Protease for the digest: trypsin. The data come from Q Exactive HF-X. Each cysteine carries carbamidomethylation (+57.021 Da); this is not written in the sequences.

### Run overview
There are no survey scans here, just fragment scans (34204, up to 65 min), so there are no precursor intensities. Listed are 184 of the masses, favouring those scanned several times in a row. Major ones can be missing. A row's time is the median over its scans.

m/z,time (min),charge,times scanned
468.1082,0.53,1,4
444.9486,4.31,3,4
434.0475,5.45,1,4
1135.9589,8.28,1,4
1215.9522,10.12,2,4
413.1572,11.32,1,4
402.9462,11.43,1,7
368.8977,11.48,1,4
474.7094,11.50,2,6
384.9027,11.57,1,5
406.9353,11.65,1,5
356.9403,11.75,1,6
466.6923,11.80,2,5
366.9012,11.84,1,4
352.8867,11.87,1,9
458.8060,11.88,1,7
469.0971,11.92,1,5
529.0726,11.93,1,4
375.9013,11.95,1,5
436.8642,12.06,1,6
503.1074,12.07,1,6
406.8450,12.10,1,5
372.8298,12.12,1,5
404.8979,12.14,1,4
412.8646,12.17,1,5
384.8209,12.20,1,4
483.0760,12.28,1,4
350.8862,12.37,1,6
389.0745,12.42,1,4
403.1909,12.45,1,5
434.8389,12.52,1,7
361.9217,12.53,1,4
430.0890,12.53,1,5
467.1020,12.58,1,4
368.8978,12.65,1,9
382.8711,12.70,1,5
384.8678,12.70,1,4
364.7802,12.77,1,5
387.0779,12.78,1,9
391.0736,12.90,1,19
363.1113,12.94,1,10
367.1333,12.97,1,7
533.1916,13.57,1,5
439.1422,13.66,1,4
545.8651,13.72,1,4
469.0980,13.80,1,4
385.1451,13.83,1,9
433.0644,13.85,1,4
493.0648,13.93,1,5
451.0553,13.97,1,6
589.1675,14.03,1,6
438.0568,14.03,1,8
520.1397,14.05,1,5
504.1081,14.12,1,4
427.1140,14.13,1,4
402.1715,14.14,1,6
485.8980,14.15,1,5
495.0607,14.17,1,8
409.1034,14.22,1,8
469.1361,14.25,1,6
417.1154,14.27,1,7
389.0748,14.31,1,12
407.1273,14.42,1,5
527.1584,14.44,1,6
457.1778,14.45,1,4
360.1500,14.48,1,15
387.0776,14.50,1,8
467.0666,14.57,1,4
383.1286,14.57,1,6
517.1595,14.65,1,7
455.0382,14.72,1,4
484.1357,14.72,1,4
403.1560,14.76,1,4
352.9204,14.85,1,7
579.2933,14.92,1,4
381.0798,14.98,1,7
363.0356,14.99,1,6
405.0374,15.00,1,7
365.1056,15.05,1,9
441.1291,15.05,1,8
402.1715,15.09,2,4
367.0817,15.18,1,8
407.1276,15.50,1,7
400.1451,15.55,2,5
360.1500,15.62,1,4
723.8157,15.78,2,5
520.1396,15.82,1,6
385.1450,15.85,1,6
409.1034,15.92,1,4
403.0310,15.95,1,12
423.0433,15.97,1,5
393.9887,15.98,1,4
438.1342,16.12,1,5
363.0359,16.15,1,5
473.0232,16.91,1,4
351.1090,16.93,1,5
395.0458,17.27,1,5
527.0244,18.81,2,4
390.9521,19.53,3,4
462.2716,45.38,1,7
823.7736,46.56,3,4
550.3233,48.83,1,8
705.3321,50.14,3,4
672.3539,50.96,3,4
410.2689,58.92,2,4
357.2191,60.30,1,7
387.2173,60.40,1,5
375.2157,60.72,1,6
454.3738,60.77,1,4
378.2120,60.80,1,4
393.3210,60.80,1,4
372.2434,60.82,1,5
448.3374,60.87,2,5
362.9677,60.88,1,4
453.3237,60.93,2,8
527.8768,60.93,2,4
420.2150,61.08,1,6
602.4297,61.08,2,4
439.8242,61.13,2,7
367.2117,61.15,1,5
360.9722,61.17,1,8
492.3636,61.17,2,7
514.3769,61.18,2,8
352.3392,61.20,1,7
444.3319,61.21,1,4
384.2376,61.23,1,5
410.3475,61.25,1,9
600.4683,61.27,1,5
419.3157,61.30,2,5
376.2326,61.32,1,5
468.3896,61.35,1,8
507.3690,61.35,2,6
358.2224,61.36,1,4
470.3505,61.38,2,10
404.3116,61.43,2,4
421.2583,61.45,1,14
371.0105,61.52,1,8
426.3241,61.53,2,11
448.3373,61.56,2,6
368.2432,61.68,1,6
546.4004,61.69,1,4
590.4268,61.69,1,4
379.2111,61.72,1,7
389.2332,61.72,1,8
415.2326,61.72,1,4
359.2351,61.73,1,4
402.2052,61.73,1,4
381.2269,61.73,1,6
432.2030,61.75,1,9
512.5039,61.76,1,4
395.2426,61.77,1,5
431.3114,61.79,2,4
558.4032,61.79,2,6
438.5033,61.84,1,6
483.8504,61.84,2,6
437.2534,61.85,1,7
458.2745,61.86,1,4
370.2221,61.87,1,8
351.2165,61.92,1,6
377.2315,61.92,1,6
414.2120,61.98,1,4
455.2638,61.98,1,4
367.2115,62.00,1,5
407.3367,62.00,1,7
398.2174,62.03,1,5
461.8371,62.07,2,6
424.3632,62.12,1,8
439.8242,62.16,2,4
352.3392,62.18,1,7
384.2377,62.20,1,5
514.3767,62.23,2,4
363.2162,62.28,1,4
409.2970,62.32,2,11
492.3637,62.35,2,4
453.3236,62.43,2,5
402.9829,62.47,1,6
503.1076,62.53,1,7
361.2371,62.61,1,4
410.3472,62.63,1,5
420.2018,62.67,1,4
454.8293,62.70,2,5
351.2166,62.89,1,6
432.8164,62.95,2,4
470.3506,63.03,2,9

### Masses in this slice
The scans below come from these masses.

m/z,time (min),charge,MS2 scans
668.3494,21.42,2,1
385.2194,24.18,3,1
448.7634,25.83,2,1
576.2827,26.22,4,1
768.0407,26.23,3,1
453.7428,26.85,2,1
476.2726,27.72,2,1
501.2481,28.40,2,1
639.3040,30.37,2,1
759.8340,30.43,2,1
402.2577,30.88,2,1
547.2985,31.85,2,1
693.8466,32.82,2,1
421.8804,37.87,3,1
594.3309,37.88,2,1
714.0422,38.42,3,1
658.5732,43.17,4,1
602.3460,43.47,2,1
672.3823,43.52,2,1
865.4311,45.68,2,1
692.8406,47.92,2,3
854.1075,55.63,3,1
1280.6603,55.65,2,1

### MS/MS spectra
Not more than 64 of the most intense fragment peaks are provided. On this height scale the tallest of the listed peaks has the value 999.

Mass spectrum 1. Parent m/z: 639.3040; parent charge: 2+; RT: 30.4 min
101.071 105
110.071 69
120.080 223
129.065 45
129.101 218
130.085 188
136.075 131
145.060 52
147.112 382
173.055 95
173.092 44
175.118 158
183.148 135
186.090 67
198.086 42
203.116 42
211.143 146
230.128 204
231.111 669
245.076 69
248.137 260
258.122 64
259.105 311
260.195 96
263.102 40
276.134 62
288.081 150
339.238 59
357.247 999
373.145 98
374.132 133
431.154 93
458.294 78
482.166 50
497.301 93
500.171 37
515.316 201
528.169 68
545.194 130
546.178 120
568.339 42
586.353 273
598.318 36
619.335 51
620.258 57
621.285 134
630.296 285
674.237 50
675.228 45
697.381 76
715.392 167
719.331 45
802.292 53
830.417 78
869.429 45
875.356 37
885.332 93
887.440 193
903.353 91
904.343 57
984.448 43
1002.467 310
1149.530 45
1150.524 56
Ions assigned: 101.071 a1, 120.080 Imm-F, 129.065 int(AG), 129.101 y1-H2O, 130.085 y1-NH3, 145.060 int(DG-CO), 147.112 y1, 173.055 int(DG), 183.148 int(PL-CO), 211.143 int(PL), 245.076 int(DE), 248.137 a2, 258.122 b2-H2O, 259.105 b2-NH3, 260.195 y2, 263.102 int(FD), 276.134 b2, 288.081 int(DGD), 339.238 y3-H2O, 357.247 y3, 373.145 b3-H2O, 374.132 b3-NH3, 431.154 b4-NH3, 458.294 y4, 497.301 y5-H2O, 515.316 y5, 545.194 b5-H2O, 546.178 b5-NH3, 568.339 y6-H2O, 586.353 y6, 630.296 p-H2O^2, 674.237 b6-H2O, 697.381 y7-H2O, 715.392 y7, 802.292 b8-H2O, 830.417 y8, 869.429 y9-H2O, 887.440 y9, 984.448 y10-H2O, 1002.467 y10, 1149.530 y11, 1150.524 y11 iso1
Interpretation: QFDGDEAGTPLK (confidence 99%)

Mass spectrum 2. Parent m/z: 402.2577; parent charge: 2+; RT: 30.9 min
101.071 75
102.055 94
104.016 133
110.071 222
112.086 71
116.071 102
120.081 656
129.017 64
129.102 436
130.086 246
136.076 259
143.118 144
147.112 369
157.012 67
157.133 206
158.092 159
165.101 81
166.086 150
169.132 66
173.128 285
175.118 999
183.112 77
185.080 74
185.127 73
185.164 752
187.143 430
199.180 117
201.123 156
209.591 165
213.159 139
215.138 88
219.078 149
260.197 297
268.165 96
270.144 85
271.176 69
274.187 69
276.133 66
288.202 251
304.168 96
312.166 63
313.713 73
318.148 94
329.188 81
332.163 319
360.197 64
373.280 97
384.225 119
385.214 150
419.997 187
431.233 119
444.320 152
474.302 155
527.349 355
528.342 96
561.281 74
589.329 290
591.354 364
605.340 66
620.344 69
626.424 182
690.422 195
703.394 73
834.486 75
Ions assigned: 129.102 y1-H2O, 130.086 y1-NH3, 147.112 y1, 185.164 a2, 213.159 b2, 260.197 y2, 318.148 int(VM[+15.9949]A), 332.163 int(M[+15.9949]AI), 360.197 b3, 373.280 y3, 431.233 b4, 444.320 y4, 591.354 y5, 626.424 y6-CH4SO, 690.422 y6
Interpretation: LVM[+15.9949]AIIK (confidence 98%)

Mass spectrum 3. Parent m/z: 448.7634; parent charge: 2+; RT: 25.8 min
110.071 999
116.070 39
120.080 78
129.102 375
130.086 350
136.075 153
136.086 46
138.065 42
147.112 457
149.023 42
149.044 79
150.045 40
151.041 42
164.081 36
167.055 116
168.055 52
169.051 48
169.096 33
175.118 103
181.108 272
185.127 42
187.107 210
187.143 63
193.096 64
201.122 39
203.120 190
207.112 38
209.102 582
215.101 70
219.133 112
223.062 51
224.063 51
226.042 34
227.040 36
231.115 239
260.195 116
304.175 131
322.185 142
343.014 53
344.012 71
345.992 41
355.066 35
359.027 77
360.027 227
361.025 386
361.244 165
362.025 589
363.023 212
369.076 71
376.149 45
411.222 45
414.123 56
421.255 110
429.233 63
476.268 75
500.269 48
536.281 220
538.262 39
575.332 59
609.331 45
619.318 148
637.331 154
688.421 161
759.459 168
Ions assigned: 110.071 Imm-H, 129.102 y1-H2O, 130.086 y1-NH3, 147.112 y1, 181.108 a2, 185.127 int(AL), 187.107 int(VD-CO), 209.102 b2, 215.101 int(VD), 260.195 y2, 304.175 b3-H2O, 322.185 b3, 361.244 y3, 421.255 b4, 429.233 int(LVDT), 476.268 y4, 536.281 b5, 575.332 y5, 609.331 a6, 619.318 b6-H2O, 637.331 b6, 688.421 y6, 759.459 y7
Interpretation: HALVDTLK (confidence 99%)

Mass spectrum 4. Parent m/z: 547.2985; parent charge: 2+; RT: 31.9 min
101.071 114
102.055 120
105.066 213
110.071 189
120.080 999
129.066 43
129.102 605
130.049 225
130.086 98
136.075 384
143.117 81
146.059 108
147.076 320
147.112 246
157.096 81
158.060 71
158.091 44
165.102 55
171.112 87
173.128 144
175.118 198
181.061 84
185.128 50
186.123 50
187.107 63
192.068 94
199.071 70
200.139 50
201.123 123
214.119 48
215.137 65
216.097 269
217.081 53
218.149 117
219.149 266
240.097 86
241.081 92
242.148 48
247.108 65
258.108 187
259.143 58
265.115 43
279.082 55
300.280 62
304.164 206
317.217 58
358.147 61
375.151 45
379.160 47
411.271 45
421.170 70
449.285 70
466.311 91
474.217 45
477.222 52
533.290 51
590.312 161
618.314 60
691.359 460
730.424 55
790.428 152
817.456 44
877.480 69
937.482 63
Ions assigned: 102.055 Imm-E, 120.080 Imm-F, 129.102 a2, 130.086 y1-NH3, 143.117 int(VA-CO), 147.112 y1, 157.096 b2, 171.112 int(VA), 199.071 int(SE-H2O), 200.139 y2-H2O, 201.123 y2-NH3, 217.081 int(SE), 218.149 y2, 304.164 b3, 317.217 y3, 375.151 int(TGSE), 533.290 y5, 590.312 y6, 691.359 y7, 790.428 y8
Interpretation: GVFVTGSEVAK (confidence 99%)

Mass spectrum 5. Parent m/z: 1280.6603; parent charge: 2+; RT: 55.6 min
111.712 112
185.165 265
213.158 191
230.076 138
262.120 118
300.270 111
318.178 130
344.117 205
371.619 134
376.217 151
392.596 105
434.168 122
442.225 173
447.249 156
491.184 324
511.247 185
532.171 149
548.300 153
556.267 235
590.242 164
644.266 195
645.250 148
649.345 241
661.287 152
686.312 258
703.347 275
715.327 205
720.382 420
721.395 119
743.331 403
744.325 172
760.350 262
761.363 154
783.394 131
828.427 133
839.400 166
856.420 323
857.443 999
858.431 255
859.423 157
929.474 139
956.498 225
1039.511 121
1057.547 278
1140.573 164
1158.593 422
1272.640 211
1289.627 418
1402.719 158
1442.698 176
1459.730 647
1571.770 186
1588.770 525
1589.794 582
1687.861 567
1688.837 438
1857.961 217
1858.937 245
Ions assigned: 185.165 a2, 213.158 b2, 230.076 int(ND), 318.178 int(FGI), 344.117 int(NDN), 376.217 y3, 442.225 b4, 447.249 y4, 491.184 int(NDNF), 548.300 y5, 556.267 b5, 649.345 y6, 686.312 b6-NH3, 703.347 b6, 720.382 y7, 743.331 b7-NH3, 760.350 b7, 856.420 b8-NH3, 857.443 y8, 929.474 y18^2, 956.498 y9, 1057.547 y10, 1140.573 b11-H2O, 1158.593 b11, 1272.640 y12-NH3, 1289.627 y12, 1402.719 b13, 1442.698 y14-NH3, 1459.730 y14, 1571.770 y15-NH3, 1588.770 y15, 1687.861 y16, 1857.961 y18
Interpretation: VINDNFGIVEGLMTTVHATTATQK (confidence 99%)

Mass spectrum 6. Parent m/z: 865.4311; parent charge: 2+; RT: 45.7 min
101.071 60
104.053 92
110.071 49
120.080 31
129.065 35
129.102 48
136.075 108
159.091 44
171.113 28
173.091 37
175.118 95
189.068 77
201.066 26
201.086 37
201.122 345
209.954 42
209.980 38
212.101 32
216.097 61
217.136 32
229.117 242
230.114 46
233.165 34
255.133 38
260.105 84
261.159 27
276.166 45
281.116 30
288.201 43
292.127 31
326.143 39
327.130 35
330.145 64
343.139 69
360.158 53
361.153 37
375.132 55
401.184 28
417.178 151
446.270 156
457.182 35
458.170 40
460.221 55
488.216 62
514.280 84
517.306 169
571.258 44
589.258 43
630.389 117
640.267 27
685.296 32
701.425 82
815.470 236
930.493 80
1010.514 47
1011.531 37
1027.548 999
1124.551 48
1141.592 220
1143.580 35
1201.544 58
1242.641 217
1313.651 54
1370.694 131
Ions assigned: 101.071 int(GA-CO), 104.053 Imm-M, 129.065 int(GA), 173.091 int(AT), 175.118 y1, 189.068 int(MG), 201.122 a2, 212.101 int(NP), 216.097 int(TN), 229.117 b2, 230.114 int(GAT), 260.105 int(MGA), 288.201 y2, 327.130 int(NPD), 360.158 b3, 361.153 int(MGAT), 417.178 b4, 446.270 y4, 460.221 a5, 488.216 b5, 514.280 y10^2, 517.306 y5, 571.258 b6-H2O, 589.258 b6, 630.389 y6, 685.296 b7-H2O, 701.425 y7, 815.470 y8, 930.493 y9, 1010.514 y10-NH3, 1027.548 y10, 1124.551 y11-NH3, 1141.592 y11, 1242.641 y12, 1370.694 y14
Interpretation: DIMGATNPDNALAGTLR (confidence 99%)

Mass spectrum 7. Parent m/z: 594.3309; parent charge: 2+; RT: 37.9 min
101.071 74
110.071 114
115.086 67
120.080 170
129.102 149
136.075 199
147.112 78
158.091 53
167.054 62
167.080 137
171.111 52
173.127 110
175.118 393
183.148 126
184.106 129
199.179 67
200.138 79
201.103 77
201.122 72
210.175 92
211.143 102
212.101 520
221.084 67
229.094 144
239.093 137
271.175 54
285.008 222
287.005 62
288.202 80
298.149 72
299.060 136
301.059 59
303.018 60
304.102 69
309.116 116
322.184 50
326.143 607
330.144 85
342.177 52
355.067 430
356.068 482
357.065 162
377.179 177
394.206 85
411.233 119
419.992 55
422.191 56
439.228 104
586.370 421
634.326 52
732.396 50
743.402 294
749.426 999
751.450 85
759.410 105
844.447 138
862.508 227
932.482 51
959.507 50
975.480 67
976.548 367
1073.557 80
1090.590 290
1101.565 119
Ions assigned: 101.071 Imm-Q, 136.075 Imm-Y, 158.091 y1-NH3, 175.118 y1, 184.106 a2, 212.101 b2, 271.175 y2-NH3, 288.202 y2, 298.149 a3, 309.116 b3-NH3, 326.143 b3, 342.177 int(NNI), 411.233 a4, 439.228 b4, 732.396 y6-NH3, 749.426 y6, 862.508 y7, 976.548 y8, 1073.557 y9-NH3, 1090.590 y9
Interpretation: PNNIYGQIIR (confidence 99%)

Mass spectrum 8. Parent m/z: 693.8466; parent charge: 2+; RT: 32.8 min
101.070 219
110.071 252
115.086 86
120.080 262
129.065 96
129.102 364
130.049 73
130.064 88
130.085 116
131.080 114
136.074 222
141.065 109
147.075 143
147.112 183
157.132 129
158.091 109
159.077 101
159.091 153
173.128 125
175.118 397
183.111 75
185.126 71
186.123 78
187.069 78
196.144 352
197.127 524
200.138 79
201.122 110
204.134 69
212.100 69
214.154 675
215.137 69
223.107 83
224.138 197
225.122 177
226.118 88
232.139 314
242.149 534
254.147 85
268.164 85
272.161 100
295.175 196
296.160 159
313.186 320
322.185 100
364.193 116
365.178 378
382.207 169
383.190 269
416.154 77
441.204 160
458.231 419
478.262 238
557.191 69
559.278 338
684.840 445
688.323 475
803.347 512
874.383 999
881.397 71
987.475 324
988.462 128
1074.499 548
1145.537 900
Ions assigned: 101.070 a1, 131.080 int(AS-CO), 141.065 int(AS-H2O), 157.132 int(LA-CO), 158.091 y1-NH3, 159.077 int(AS), 173.128 int(SL-CO), 175.118 y1, 183.111 int(SL-H2O), 185.126 int(LA), 187.069 int(AD), 201.122 int(SL), 214.154 a2, 224.138 b2-H2O, 225.122 b2-NH3, 232.139 y2, 242.149 b2, 254.147 int(LAS-H2O), 272.161 int(LAS), 295.175 b3-H2O, 296.160 b3-NH3, 313.186 b3, 382.207 b4-H2O, 383.190 b4-NH3, 441.204 y4-NH3, 458.231 y4, 559.278 y5, 684.840 p-H2O^2, 688.323 y6, 803.347 y7, 874.383 y8, 987.475 y9, 1074.499 y10, 1145.537 y11
Interpretation: QLASLADETPEGR (confidence 99%)

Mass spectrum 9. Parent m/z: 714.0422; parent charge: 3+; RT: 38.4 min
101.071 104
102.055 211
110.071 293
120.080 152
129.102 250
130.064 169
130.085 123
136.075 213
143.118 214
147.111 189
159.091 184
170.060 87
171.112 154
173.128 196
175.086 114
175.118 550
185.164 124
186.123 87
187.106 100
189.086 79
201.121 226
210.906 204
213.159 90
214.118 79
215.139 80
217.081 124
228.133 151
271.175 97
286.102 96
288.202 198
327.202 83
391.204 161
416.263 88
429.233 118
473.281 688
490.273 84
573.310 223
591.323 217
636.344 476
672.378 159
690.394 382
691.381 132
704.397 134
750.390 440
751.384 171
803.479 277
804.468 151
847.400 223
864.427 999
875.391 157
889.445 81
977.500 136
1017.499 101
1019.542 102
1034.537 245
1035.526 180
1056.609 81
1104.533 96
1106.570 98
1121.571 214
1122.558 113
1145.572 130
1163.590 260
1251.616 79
Ions assigned: 101.071 Imm-Q, 102.055 Imm-E, 110.071 Imm-H, 136.075 Imm-Y, 143.118 int(GI-CO), 171.112 int(GI), 173.128 int(VT-CO), 175.118 y1, 185.164 int(VI-CO), 187.106 b4-H2O^2, 189.086 int(SE-CO), 201.121 int(VT), 213.159 int(VI), 217.081 int(SE), 228.133 int(IN), 271.175 y2-NH3, 288.202 y2, 391.204 b4, 416.263 y3, 429.233 int(VISE), 473.281 y4, 490.273 b5, 573.310 b6-H2O, 591.323 b6, 636.344 y5, 672.378 b7-H2O, 690.394 b7, 750.390 y6, 803.479 b8, 847.400 y7-NH3, 864.427 y7, 977.500 y8, 1017.499 y9-NH3, 1019.542 b10, 1034.537 y9, 1104.533 y10-NH3, 1106.570 b11, 1121.571 y10, 1163.590 b12
Interpretation: VPHGVTVISESGINNYGQIR (confidence 99%)

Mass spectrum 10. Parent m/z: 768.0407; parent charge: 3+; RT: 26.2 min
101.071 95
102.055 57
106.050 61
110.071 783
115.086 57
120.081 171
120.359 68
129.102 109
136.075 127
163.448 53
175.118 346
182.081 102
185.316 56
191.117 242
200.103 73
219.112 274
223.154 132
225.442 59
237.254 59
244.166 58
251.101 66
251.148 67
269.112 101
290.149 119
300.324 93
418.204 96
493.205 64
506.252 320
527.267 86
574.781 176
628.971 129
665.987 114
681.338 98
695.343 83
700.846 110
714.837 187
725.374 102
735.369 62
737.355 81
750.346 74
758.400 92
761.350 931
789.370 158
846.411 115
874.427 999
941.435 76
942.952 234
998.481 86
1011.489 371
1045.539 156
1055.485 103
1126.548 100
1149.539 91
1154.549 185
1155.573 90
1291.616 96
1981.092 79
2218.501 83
Ions assigned: 101.071 Imm-Q, 110.071 Imm-H, 120.081 Imm-F, 175.118 y1, 191.117 a2, 200.103 int(AQ), 219.112 b2, 223.154 int(HI-CO), 251.148 int(HI), 290.149 b3, 418.204 b4, 506.252 y10^2, 574.781 y11^2, 681.338 y13^2, 714.837 b13^2, 725.374 b7, 761.350 y8, 789.370 y15^2, 874.427 y9, 941.435 b9, 942.952 b18^2, 998.481 b20-NH3^2, 1011.489 y10, 1055.485 b10, 1154.549 b11, 1291.616 b12
Interpretation: AFAQHGLTDNVHHIGSAQAGDR (confidence 99%)

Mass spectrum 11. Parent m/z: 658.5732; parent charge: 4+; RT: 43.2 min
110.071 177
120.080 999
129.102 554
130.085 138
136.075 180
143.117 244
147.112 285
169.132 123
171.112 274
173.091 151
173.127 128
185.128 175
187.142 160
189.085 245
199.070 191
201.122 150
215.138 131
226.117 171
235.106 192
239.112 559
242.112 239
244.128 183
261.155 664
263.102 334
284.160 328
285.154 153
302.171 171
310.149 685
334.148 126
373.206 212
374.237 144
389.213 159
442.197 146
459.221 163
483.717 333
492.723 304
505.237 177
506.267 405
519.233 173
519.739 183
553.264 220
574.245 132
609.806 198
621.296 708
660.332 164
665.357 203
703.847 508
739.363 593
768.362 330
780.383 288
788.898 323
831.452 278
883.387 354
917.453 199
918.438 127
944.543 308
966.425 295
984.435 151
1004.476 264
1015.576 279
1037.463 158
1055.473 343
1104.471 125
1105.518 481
Ions assigned: 110.071 Imm-H, 120.080 Imm-F, 129.102 y1-H2O, 130.085 y1-NH3, 136.075 Imm-Y, 147.112 y1, 201.122 y2-NH3, 239.112 b2, 284.160 int(STI-H2O), 302.171 int(STI), 310.149 b3, 373.206 int(ASTI), 442.197 b8^2, 459.221 int(PVDF), 483.717 b9-H2O^2, 492.723 b9^2, 506.267 b5, 574.245 int(PVDFD), 621.296 b6, 768.362 b7, 883.387 b8, 966.425 b9-H2O, 984.435 b9
Interpretation: THAPVDFDTN[+0.9840]VASTIVSHDAGYIAK at M+1 (confidence 85%); or something else (confidence 15%)

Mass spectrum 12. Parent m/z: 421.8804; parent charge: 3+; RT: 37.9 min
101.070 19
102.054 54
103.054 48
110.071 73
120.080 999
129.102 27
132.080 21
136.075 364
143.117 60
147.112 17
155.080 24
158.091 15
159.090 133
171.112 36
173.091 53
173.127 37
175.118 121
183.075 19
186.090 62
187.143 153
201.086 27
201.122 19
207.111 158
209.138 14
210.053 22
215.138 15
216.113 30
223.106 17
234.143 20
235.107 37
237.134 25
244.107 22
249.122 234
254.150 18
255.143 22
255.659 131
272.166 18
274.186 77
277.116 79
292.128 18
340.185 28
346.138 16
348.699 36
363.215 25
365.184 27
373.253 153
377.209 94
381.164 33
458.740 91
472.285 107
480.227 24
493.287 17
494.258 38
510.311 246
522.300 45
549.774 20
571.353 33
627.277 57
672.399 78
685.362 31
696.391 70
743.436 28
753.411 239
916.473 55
Ions assigned: 102.054 Imm-E, 110.071 Imm-H, 120.080 Imm-F, 136.075 Imm-Y, 158.091 y1-NH3, 159.090 Imm-W, 173.091 int(EA-CO), 175.118 y1, 183.075 int(EA-H2O), 201.086 int(EA), 207.111 int(AY-CO), 209.138 int(HV-CO), 216.113 int(GW-CO), 235.107 int(AY), 237.134 int(HV), 244.107 int(GW), 249.122 a2, 255.659 y4^2, 274.186 y2, 277.116 b2, 292.128 int(AYG), 340.185 y5-NH3^2, 348.699 y5^2, 373.253 y3, 377.209 y6^2, 381.164 int(GWH), 458.740 y7^2, 493.287 y4-NH3, 494.258 y8^2, 510.311 y4, 549.774 y9-H2O^2, 696.391 y5, 753.411 y6, 916.473 y7
Interpretation: FEAYGWHVVR (confidence 99%)

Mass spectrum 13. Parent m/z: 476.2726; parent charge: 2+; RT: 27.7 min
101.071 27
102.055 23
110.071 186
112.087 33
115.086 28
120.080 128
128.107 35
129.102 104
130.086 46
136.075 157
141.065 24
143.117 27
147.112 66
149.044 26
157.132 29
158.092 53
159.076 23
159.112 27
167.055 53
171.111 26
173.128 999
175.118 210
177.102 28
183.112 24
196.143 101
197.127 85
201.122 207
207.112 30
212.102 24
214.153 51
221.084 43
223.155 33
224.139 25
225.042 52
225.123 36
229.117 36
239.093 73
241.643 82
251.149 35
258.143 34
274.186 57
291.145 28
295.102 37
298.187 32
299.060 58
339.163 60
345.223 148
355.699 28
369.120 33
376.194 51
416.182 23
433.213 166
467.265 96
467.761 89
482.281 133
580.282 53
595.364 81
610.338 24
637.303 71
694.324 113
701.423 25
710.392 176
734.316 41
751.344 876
Ions assigned: 101.071 a1, 110.071 Imm-H, 112.087 Imm-R-NH3, 158.092 y1-NH3, 175.118 y1, 214.153 a2, 224.139 b2-H2O, 225.123 b2-NH3, 241.643 y4^2, 274.186 y2, 298.187 y5^2, 339.163 b3-H2O, 345.223 y3, 355.699 y6^2, 467.265 p-H2O^2, 467.761 p-NH3^2, 482.281 y4, 595.364 y5, 710.392 y6
Interpretation: QLDLHAVR (confidence 99%)

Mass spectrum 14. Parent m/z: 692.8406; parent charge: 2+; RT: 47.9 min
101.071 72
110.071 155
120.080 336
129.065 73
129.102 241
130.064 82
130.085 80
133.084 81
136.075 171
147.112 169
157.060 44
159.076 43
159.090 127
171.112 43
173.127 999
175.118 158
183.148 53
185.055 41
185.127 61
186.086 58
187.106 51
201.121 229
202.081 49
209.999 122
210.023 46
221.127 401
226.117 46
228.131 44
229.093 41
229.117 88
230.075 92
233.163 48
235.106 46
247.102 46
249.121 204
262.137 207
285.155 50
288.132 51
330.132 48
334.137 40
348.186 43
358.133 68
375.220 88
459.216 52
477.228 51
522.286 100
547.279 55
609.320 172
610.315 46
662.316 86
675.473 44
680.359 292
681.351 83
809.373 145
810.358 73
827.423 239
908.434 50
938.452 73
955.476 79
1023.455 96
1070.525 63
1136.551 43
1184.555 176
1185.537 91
Ions assigned: 101.071 Imm-Q, 120.080 Imm-F, 129.102 y1-H2O, 130.085 y1-NH3, 147.112 y1, 221.127 a2, 249.121 b2, 334.137 int(FDA), 348.186 y3, 459.216 b4-H2O, 477.228 b4, 547.279 y5, 662.316 y6, 809.373 y7, 908.434 y8, 1023.455 y9, 1136.551 y10
Interpretation: TFIDVFDAQSNK (confidence 99%)

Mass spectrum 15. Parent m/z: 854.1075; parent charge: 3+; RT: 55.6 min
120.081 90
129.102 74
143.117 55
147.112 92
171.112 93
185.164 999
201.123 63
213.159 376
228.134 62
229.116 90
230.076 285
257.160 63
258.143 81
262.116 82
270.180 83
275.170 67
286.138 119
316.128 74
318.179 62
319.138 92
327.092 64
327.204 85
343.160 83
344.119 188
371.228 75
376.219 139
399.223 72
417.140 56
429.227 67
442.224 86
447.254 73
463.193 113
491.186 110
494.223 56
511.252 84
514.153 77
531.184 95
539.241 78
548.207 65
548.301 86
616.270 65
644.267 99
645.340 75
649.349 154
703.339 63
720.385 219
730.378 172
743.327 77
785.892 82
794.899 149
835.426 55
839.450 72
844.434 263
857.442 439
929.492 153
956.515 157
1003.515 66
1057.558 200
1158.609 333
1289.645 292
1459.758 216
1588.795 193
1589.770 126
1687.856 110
The same neutral mass as scan 5, in a different charge state and at about the same time. Recurring here: scan 5's y8, y9, y10, y12, y14, y15, y16 and y18^2.
Ions assigned: 120.081 Imm-F, 129.102 y1-H2O, 143.117 int(GI-CO), 147.112 y1, 171.112 int(GI), 185.164 a2, 201.123 int(TV), 213.159 b2, 228.134 int(IN), 229.116 int(VE), 230.076 int(ND), 257.160 y2-H2O, 258.143 y2-NH3, 262.116 int(NF), 270.180 int(GIV), 275.170 y2, 286.138 int(VEG), 318.179 int(FGI), 319.138 int(NFG), 327.204 b3, 343.160 int(IND), 344.119 int(NDN), 376.219 y3, 399.223 int(GIVE), 429.227 y8^2, 442.224 b4, 447.254 y4, 491.186 int(NDNF), 539.241 b5-NH3, 548.301 y5, 649.349 y6, 703.339 b6, 720.385 y7, 730.378 y14^2, 743.327 b7-NH3, 785.892 y15-H2O^2, 794.899 y15^2, 835.426 y16-H2O^2, 844.434 y16^2, 857.442 y8, 929.492 y18^2, 956.515 y9, 1057.558 y10, 1158.609 y11, 1289.645 y12, 1459.758 y14, 1588.795 y15, 1687.856 y16
Interpretation: VINDNFGIVEGLMTTVHATTATQK (confidence 99%)

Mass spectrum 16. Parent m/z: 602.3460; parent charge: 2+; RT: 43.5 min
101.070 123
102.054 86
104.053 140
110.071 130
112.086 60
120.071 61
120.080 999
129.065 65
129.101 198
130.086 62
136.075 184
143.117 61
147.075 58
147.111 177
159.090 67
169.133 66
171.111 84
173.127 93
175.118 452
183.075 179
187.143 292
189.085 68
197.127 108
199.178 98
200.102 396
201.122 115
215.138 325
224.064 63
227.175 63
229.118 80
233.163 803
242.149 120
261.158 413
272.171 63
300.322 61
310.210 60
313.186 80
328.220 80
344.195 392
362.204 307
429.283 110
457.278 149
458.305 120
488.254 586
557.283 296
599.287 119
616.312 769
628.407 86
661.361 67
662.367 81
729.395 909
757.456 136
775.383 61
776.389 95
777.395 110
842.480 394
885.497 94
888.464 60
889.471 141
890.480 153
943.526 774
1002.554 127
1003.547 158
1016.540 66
Ions assigned: 101.070 Imm-Q, 112.086 Imm-R-NH3, 120.080 Imm-F, 175.118 y1, 187.143 int(LT-CO), 197.127 int(LT-H2O), 199.178 int(LL-CO), 215.138 int(LT), 227.175 int(LL), 233.163 a2, 242.149 int(LQ), 261.158 b2, 310.210 int(LTL-H2O), 328.220 int(LTL), 344.195 b3-H2O, 362.204 b3, 457.278 b4-H2O, 488.254 y5, 599.287 y6-NH3, 616.312 y6, 729.395 y7, 842.480 y8, 943.526 y9
Interpretation: FLTLLQGNAAR (confidence 99%)

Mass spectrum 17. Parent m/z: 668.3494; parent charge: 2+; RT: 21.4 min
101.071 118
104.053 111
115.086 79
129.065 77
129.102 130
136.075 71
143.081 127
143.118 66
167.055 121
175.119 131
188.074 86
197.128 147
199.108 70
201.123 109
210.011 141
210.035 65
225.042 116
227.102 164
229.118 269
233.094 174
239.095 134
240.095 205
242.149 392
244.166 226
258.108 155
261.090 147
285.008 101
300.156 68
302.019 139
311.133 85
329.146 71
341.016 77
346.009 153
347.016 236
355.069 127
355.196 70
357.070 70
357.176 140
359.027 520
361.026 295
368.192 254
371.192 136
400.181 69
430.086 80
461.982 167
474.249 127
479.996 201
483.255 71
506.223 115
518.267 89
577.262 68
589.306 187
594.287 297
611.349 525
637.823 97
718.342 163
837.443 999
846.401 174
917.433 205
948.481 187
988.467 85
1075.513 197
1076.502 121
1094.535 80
Ions assigned: 101.071 Imm-Q, 115.086 a2, 129.102 y1-H2O, 143.081 b2, 242.149 b3, 244.166 y2, 300.156 int(AVE), 355.196 y3-NH3, 357.176 int(VEQ), 368.192 int(PAAQ), 371.192 b4, 474.249 y9-H2O^2, 483.255 y9^2, 594.287 int(PEPAAQ), 611.349 y6, 837.443 y8, 948.481 y9-NH3, 1075.513 b11-NH3, 1094.535 y10
Interpretation: AAVEQPEPAAQPK (confidence 99%)

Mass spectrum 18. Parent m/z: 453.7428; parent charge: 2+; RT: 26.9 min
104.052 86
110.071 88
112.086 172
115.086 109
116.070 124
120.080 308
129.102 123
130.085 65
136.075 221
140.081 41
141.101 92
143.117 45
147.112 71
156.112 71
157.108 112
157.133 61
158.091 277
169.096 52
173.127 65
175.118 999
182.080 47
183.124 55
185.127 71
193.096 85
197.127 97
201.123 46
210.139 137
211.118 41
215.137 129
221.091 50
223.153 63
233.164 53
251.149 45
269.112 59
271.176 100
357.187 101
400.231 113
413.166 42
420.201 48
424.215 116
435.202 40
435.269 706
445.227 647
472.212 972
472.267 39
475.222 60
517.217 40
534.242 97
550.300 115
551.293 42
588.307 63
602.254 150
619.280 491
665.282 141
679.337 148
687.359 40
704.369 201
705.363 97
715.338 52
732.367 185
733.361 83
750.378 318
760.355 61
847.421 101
Ions assigned: 112.086 Imm-R-NH3, 120.080 Imm-F, 157.108 y1-H2O, 158.091 y1-NH3, 175.118 y1, 211.118 b2-NH3, 271.176 y2-NH3, 357.187 b3, 435.269 y3, 445.227 p-NH3^2, 472.212 b4, 550.300 y4, 602.254 b5-NH3, 619.280 b5, 679.337 y5, 704.369 a6, 715.338 b6-NH3, 732.367 b6, 750.378 y6
Interpretation: RAEDFLR (confidence 99%)

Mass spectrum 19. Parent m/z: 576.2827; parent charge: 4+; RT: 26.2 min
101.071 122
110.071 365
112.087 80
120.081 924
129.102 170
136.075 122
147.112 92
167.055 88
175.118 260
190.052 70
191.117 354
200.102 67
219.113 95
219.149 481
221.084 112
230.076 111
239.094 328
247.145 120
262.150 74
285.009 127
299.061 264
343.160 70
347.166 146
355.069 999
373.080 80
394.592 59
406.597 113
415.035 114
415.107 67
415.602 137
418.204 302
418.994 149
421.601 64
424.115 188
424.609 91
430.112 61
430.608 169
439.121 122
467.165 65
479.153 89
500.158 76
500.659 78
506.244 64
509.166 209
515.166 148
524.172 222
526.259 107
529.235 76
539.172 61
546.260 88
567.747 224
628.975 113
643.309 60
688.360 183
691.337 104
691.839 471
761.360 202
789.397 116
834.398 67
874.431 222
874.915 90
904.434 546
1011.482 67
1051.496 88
Same neutral mass as scan 10, at another charge and at about the same time. The peaks in common include scan 10's b2, b4, y1, y8, y9, y10 and y10^2.
Ions assigned: 101.071 Imm-Q, 110.071 Imm-H, 112.087 Imm-R-NH3, 120.081 Imm-F, 175.118 y1, 191.117 a2, 219.113 b2, 262.150 a3, 347.166 y3, 418.204 b4, 506.244 y10^2, 529.235 y5-NH3, 546.260 y5, 628.975 b18^3, 761.360 y8, 834.398 b16-H2O^2, 874.431 y9, 1011.482 y10
Interpretation: AFAQHGLTDNVHHIGSAQAGDR (confidence 90%)

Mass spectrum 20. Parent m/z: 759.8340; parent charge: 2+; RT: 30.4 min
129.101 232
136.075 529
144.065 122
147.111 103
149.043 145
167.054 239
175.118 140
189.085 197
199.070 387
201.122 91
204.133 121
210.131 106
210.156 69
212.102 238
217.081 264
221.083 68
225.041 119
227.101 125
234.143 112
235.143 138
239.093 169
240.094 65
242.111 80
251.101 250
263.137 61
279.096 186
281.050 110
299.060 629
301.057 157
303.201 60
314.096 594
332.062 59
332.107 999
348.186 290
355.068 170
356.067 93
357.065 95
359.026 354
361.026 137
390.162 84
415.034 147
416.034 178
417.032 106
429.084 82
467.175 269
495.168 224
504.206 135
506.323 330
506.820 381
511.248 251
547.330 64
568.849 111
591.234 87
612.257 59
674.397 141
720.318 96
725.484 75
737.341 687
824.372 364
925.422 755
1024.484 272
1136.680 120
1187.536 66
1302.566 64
Ions assigned: 129.101 y1-H2O, 136.075 Imm-Y, 147.111 y1, 189.085 a2, 199.070 b2-H2O, 201.122 int(VT), 217.081 b2, 227.101 int(PE), 234.143 y2, 235.143 int(YV-CO), 251.101 int(DY-CO), 263.137 int(YV), 279.096 int(DY), 314.096 b3-H2O, 332.107 b3, 348.186 y3, 390.162 int(PEY), 467.175 a4, 495.168 b4, 504.206 int(PEYN), 511.248 y4, 591.234 int(PEYNS), 720.318 y6-NH3, 737.341 y6, 824.372 y7, 925.422 y8, 1024.484 y9, 1187.536 y10, 1302.566 y11
Interpretation: DTDYVTSPEYNSK (confidence 99%)

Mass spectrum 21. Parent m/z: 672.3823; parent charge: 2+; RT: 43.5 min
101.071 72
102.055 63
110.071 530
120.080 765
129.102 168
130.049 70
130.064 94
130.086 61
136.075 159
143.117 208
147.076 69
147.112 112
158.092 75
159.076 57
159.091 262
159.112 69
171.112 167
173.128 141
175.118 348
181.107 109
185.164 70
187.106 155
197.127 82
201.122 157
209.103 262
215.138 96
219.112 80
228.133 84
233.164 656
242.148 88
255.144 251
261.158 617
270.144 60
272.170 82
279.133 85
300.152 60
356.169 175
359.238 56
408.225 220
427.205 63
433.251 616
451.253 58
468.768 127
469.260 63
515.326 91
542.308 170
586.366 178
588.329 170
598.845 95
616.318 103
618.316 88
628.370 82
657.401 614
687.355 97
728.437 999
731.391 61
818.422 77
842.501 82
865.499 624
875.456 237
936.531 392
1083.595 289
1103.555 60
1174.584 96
Ions assigned: 110.071 Imm-H, 120.080 Imm-F, 158.092 y1-NH3, 175.118 y1, 181.107 int(AH-CO), 209.103 int(AH), 219.112 int(FA), 228.133 int(LN), 233.164 a2, 261.158 b2, 356.169 int(FAH), 408.225 b3, 427.205 int(FAHA), 433.251 y8^2, 468.768 y9^2, 515.326 y4, 542.308 y10^2, 586.366 y5, 588.329 a5, 598.845 y11^2, 616.318 b5, 657.401 y6, 687.355 b6, 728.437 y7, 865.499 y8, 936.531 y9, 1083.595 y10
Interpretation: FLFAHAAALNLR (confidence 99%)

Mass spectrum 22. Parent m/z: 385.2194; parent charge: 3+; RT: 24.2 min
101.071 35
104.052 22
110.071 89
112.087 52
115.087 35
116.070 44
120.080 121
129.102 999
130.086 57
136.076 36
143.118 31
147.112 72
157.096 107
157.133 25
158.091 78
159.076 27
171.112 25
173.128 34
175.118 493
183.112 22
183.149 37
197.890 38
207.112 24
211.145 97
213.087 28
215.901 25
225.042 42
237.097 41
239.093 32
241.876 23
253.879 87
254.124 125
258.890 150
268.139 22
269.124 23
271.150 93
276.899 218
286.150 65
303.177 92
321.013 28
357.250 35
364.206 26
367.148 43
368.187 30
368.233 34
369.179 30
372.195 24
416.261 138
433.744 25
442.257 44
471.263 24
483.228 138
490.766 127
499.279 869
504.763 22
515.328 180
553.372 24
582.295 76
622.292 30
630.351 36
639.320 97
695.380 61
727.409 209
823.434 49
Ions assigned: 101.071 Imm-Q, 112.087 Imm-R-NH3, 129.102 a2, 157.096 b2, 158.091 y1-NH3, 175.118 y1, 213.087 int(PD), 271.150 int(NR), 286.150 y2-NH3, 303.177 y2, 364.206 y6^2, 416.261 y3, 433.744 y7-NH3^2, 442.257 y7^2, 483.228 int(NRPD), 490.766 y8-NH3^2, 499.279 y8^2, 515.328 y4, 622.292 b6-NH3, 630.351 y5, 639.320 b6, 727.409 y6
Interpretation: GVNRPDVLQR (confidence 99%)

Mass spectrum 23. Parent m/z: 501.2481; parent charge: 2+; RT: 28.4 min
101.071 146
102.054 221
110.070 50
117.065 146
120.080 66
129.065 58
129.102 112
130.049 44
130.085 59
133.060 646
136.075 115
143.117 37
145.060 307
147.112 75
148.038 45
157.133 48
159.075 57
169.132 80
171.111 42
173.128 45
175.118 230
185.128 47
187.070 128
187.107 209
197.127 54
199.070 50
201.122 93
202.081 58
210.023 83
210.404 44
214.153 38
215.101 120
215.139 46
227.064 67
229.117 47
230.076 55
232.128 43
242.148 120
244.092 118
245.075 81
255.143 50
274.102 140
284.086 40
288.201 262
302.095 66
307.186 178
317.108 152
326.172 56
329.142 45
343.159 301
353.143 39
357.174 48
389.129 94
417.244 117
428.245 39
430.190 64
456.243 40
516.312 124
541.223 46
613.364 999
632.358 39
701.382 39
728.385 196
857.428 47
Ions assigned: 102.054 Imm-E, 117.065 a2, 145.060 b2, 175.118 y1, 274.102 b3, 284.086 int(GED-H2O), 288.201 y2, 302.095 int(GED), 307.186 y5^2, 389.129 b4, 417.244 y3, 516.312 y4, 613.364 y5, 728.385 y6, 857.428 y7
Interpretation: SGEDPVEIR (confidence 99%)

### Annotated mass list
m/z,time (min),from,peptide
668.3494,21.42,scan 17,AAVEQPEPAAQPK
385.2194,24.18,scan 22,GVNRPDVLQR
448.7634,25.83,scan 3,HALVDTLK
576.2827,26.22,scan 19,AFAQHGLTDNVHHIGSAQAGDR
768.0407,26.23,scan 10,AFAQHGLTDNVHHIGSAQAGDR
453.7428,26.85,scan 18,RAEDFLR
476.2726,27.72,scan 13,QLDLHAVR
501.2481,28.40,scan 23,SGEDPVEIR
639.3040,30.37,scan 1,QFDGDEAGTPLK
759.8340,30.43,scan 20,DTDYVTSPEYNSK
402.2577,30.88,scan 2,LVM[+15.9949]AIIK
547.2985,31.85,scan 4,GVFVTGSEVAK
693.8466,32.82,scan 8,QLASLADETPEGR
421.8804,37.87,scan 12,FEAYGWHVVR
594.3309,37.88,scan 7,PNNIYGQIIR
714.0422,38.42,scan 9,VPHGVTVISESGINNYGQIR
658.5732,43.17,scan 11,THAPVDFDTN[+0.9840]VASTIVSHDAGYIAK at M+1
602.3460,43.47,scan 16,FLTLLQGNAAR
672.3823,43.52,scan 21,FLFAHAAALNLR
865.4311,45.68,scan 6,DIMGATNPDNALAGTLR
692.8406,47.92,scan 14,TFIDVFDAQSNK
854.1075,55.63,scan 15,VINDNFGIVEGLMTTVHATTATQK
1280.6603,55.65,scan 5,VINDNFGIVEGLMTTVHATTATQK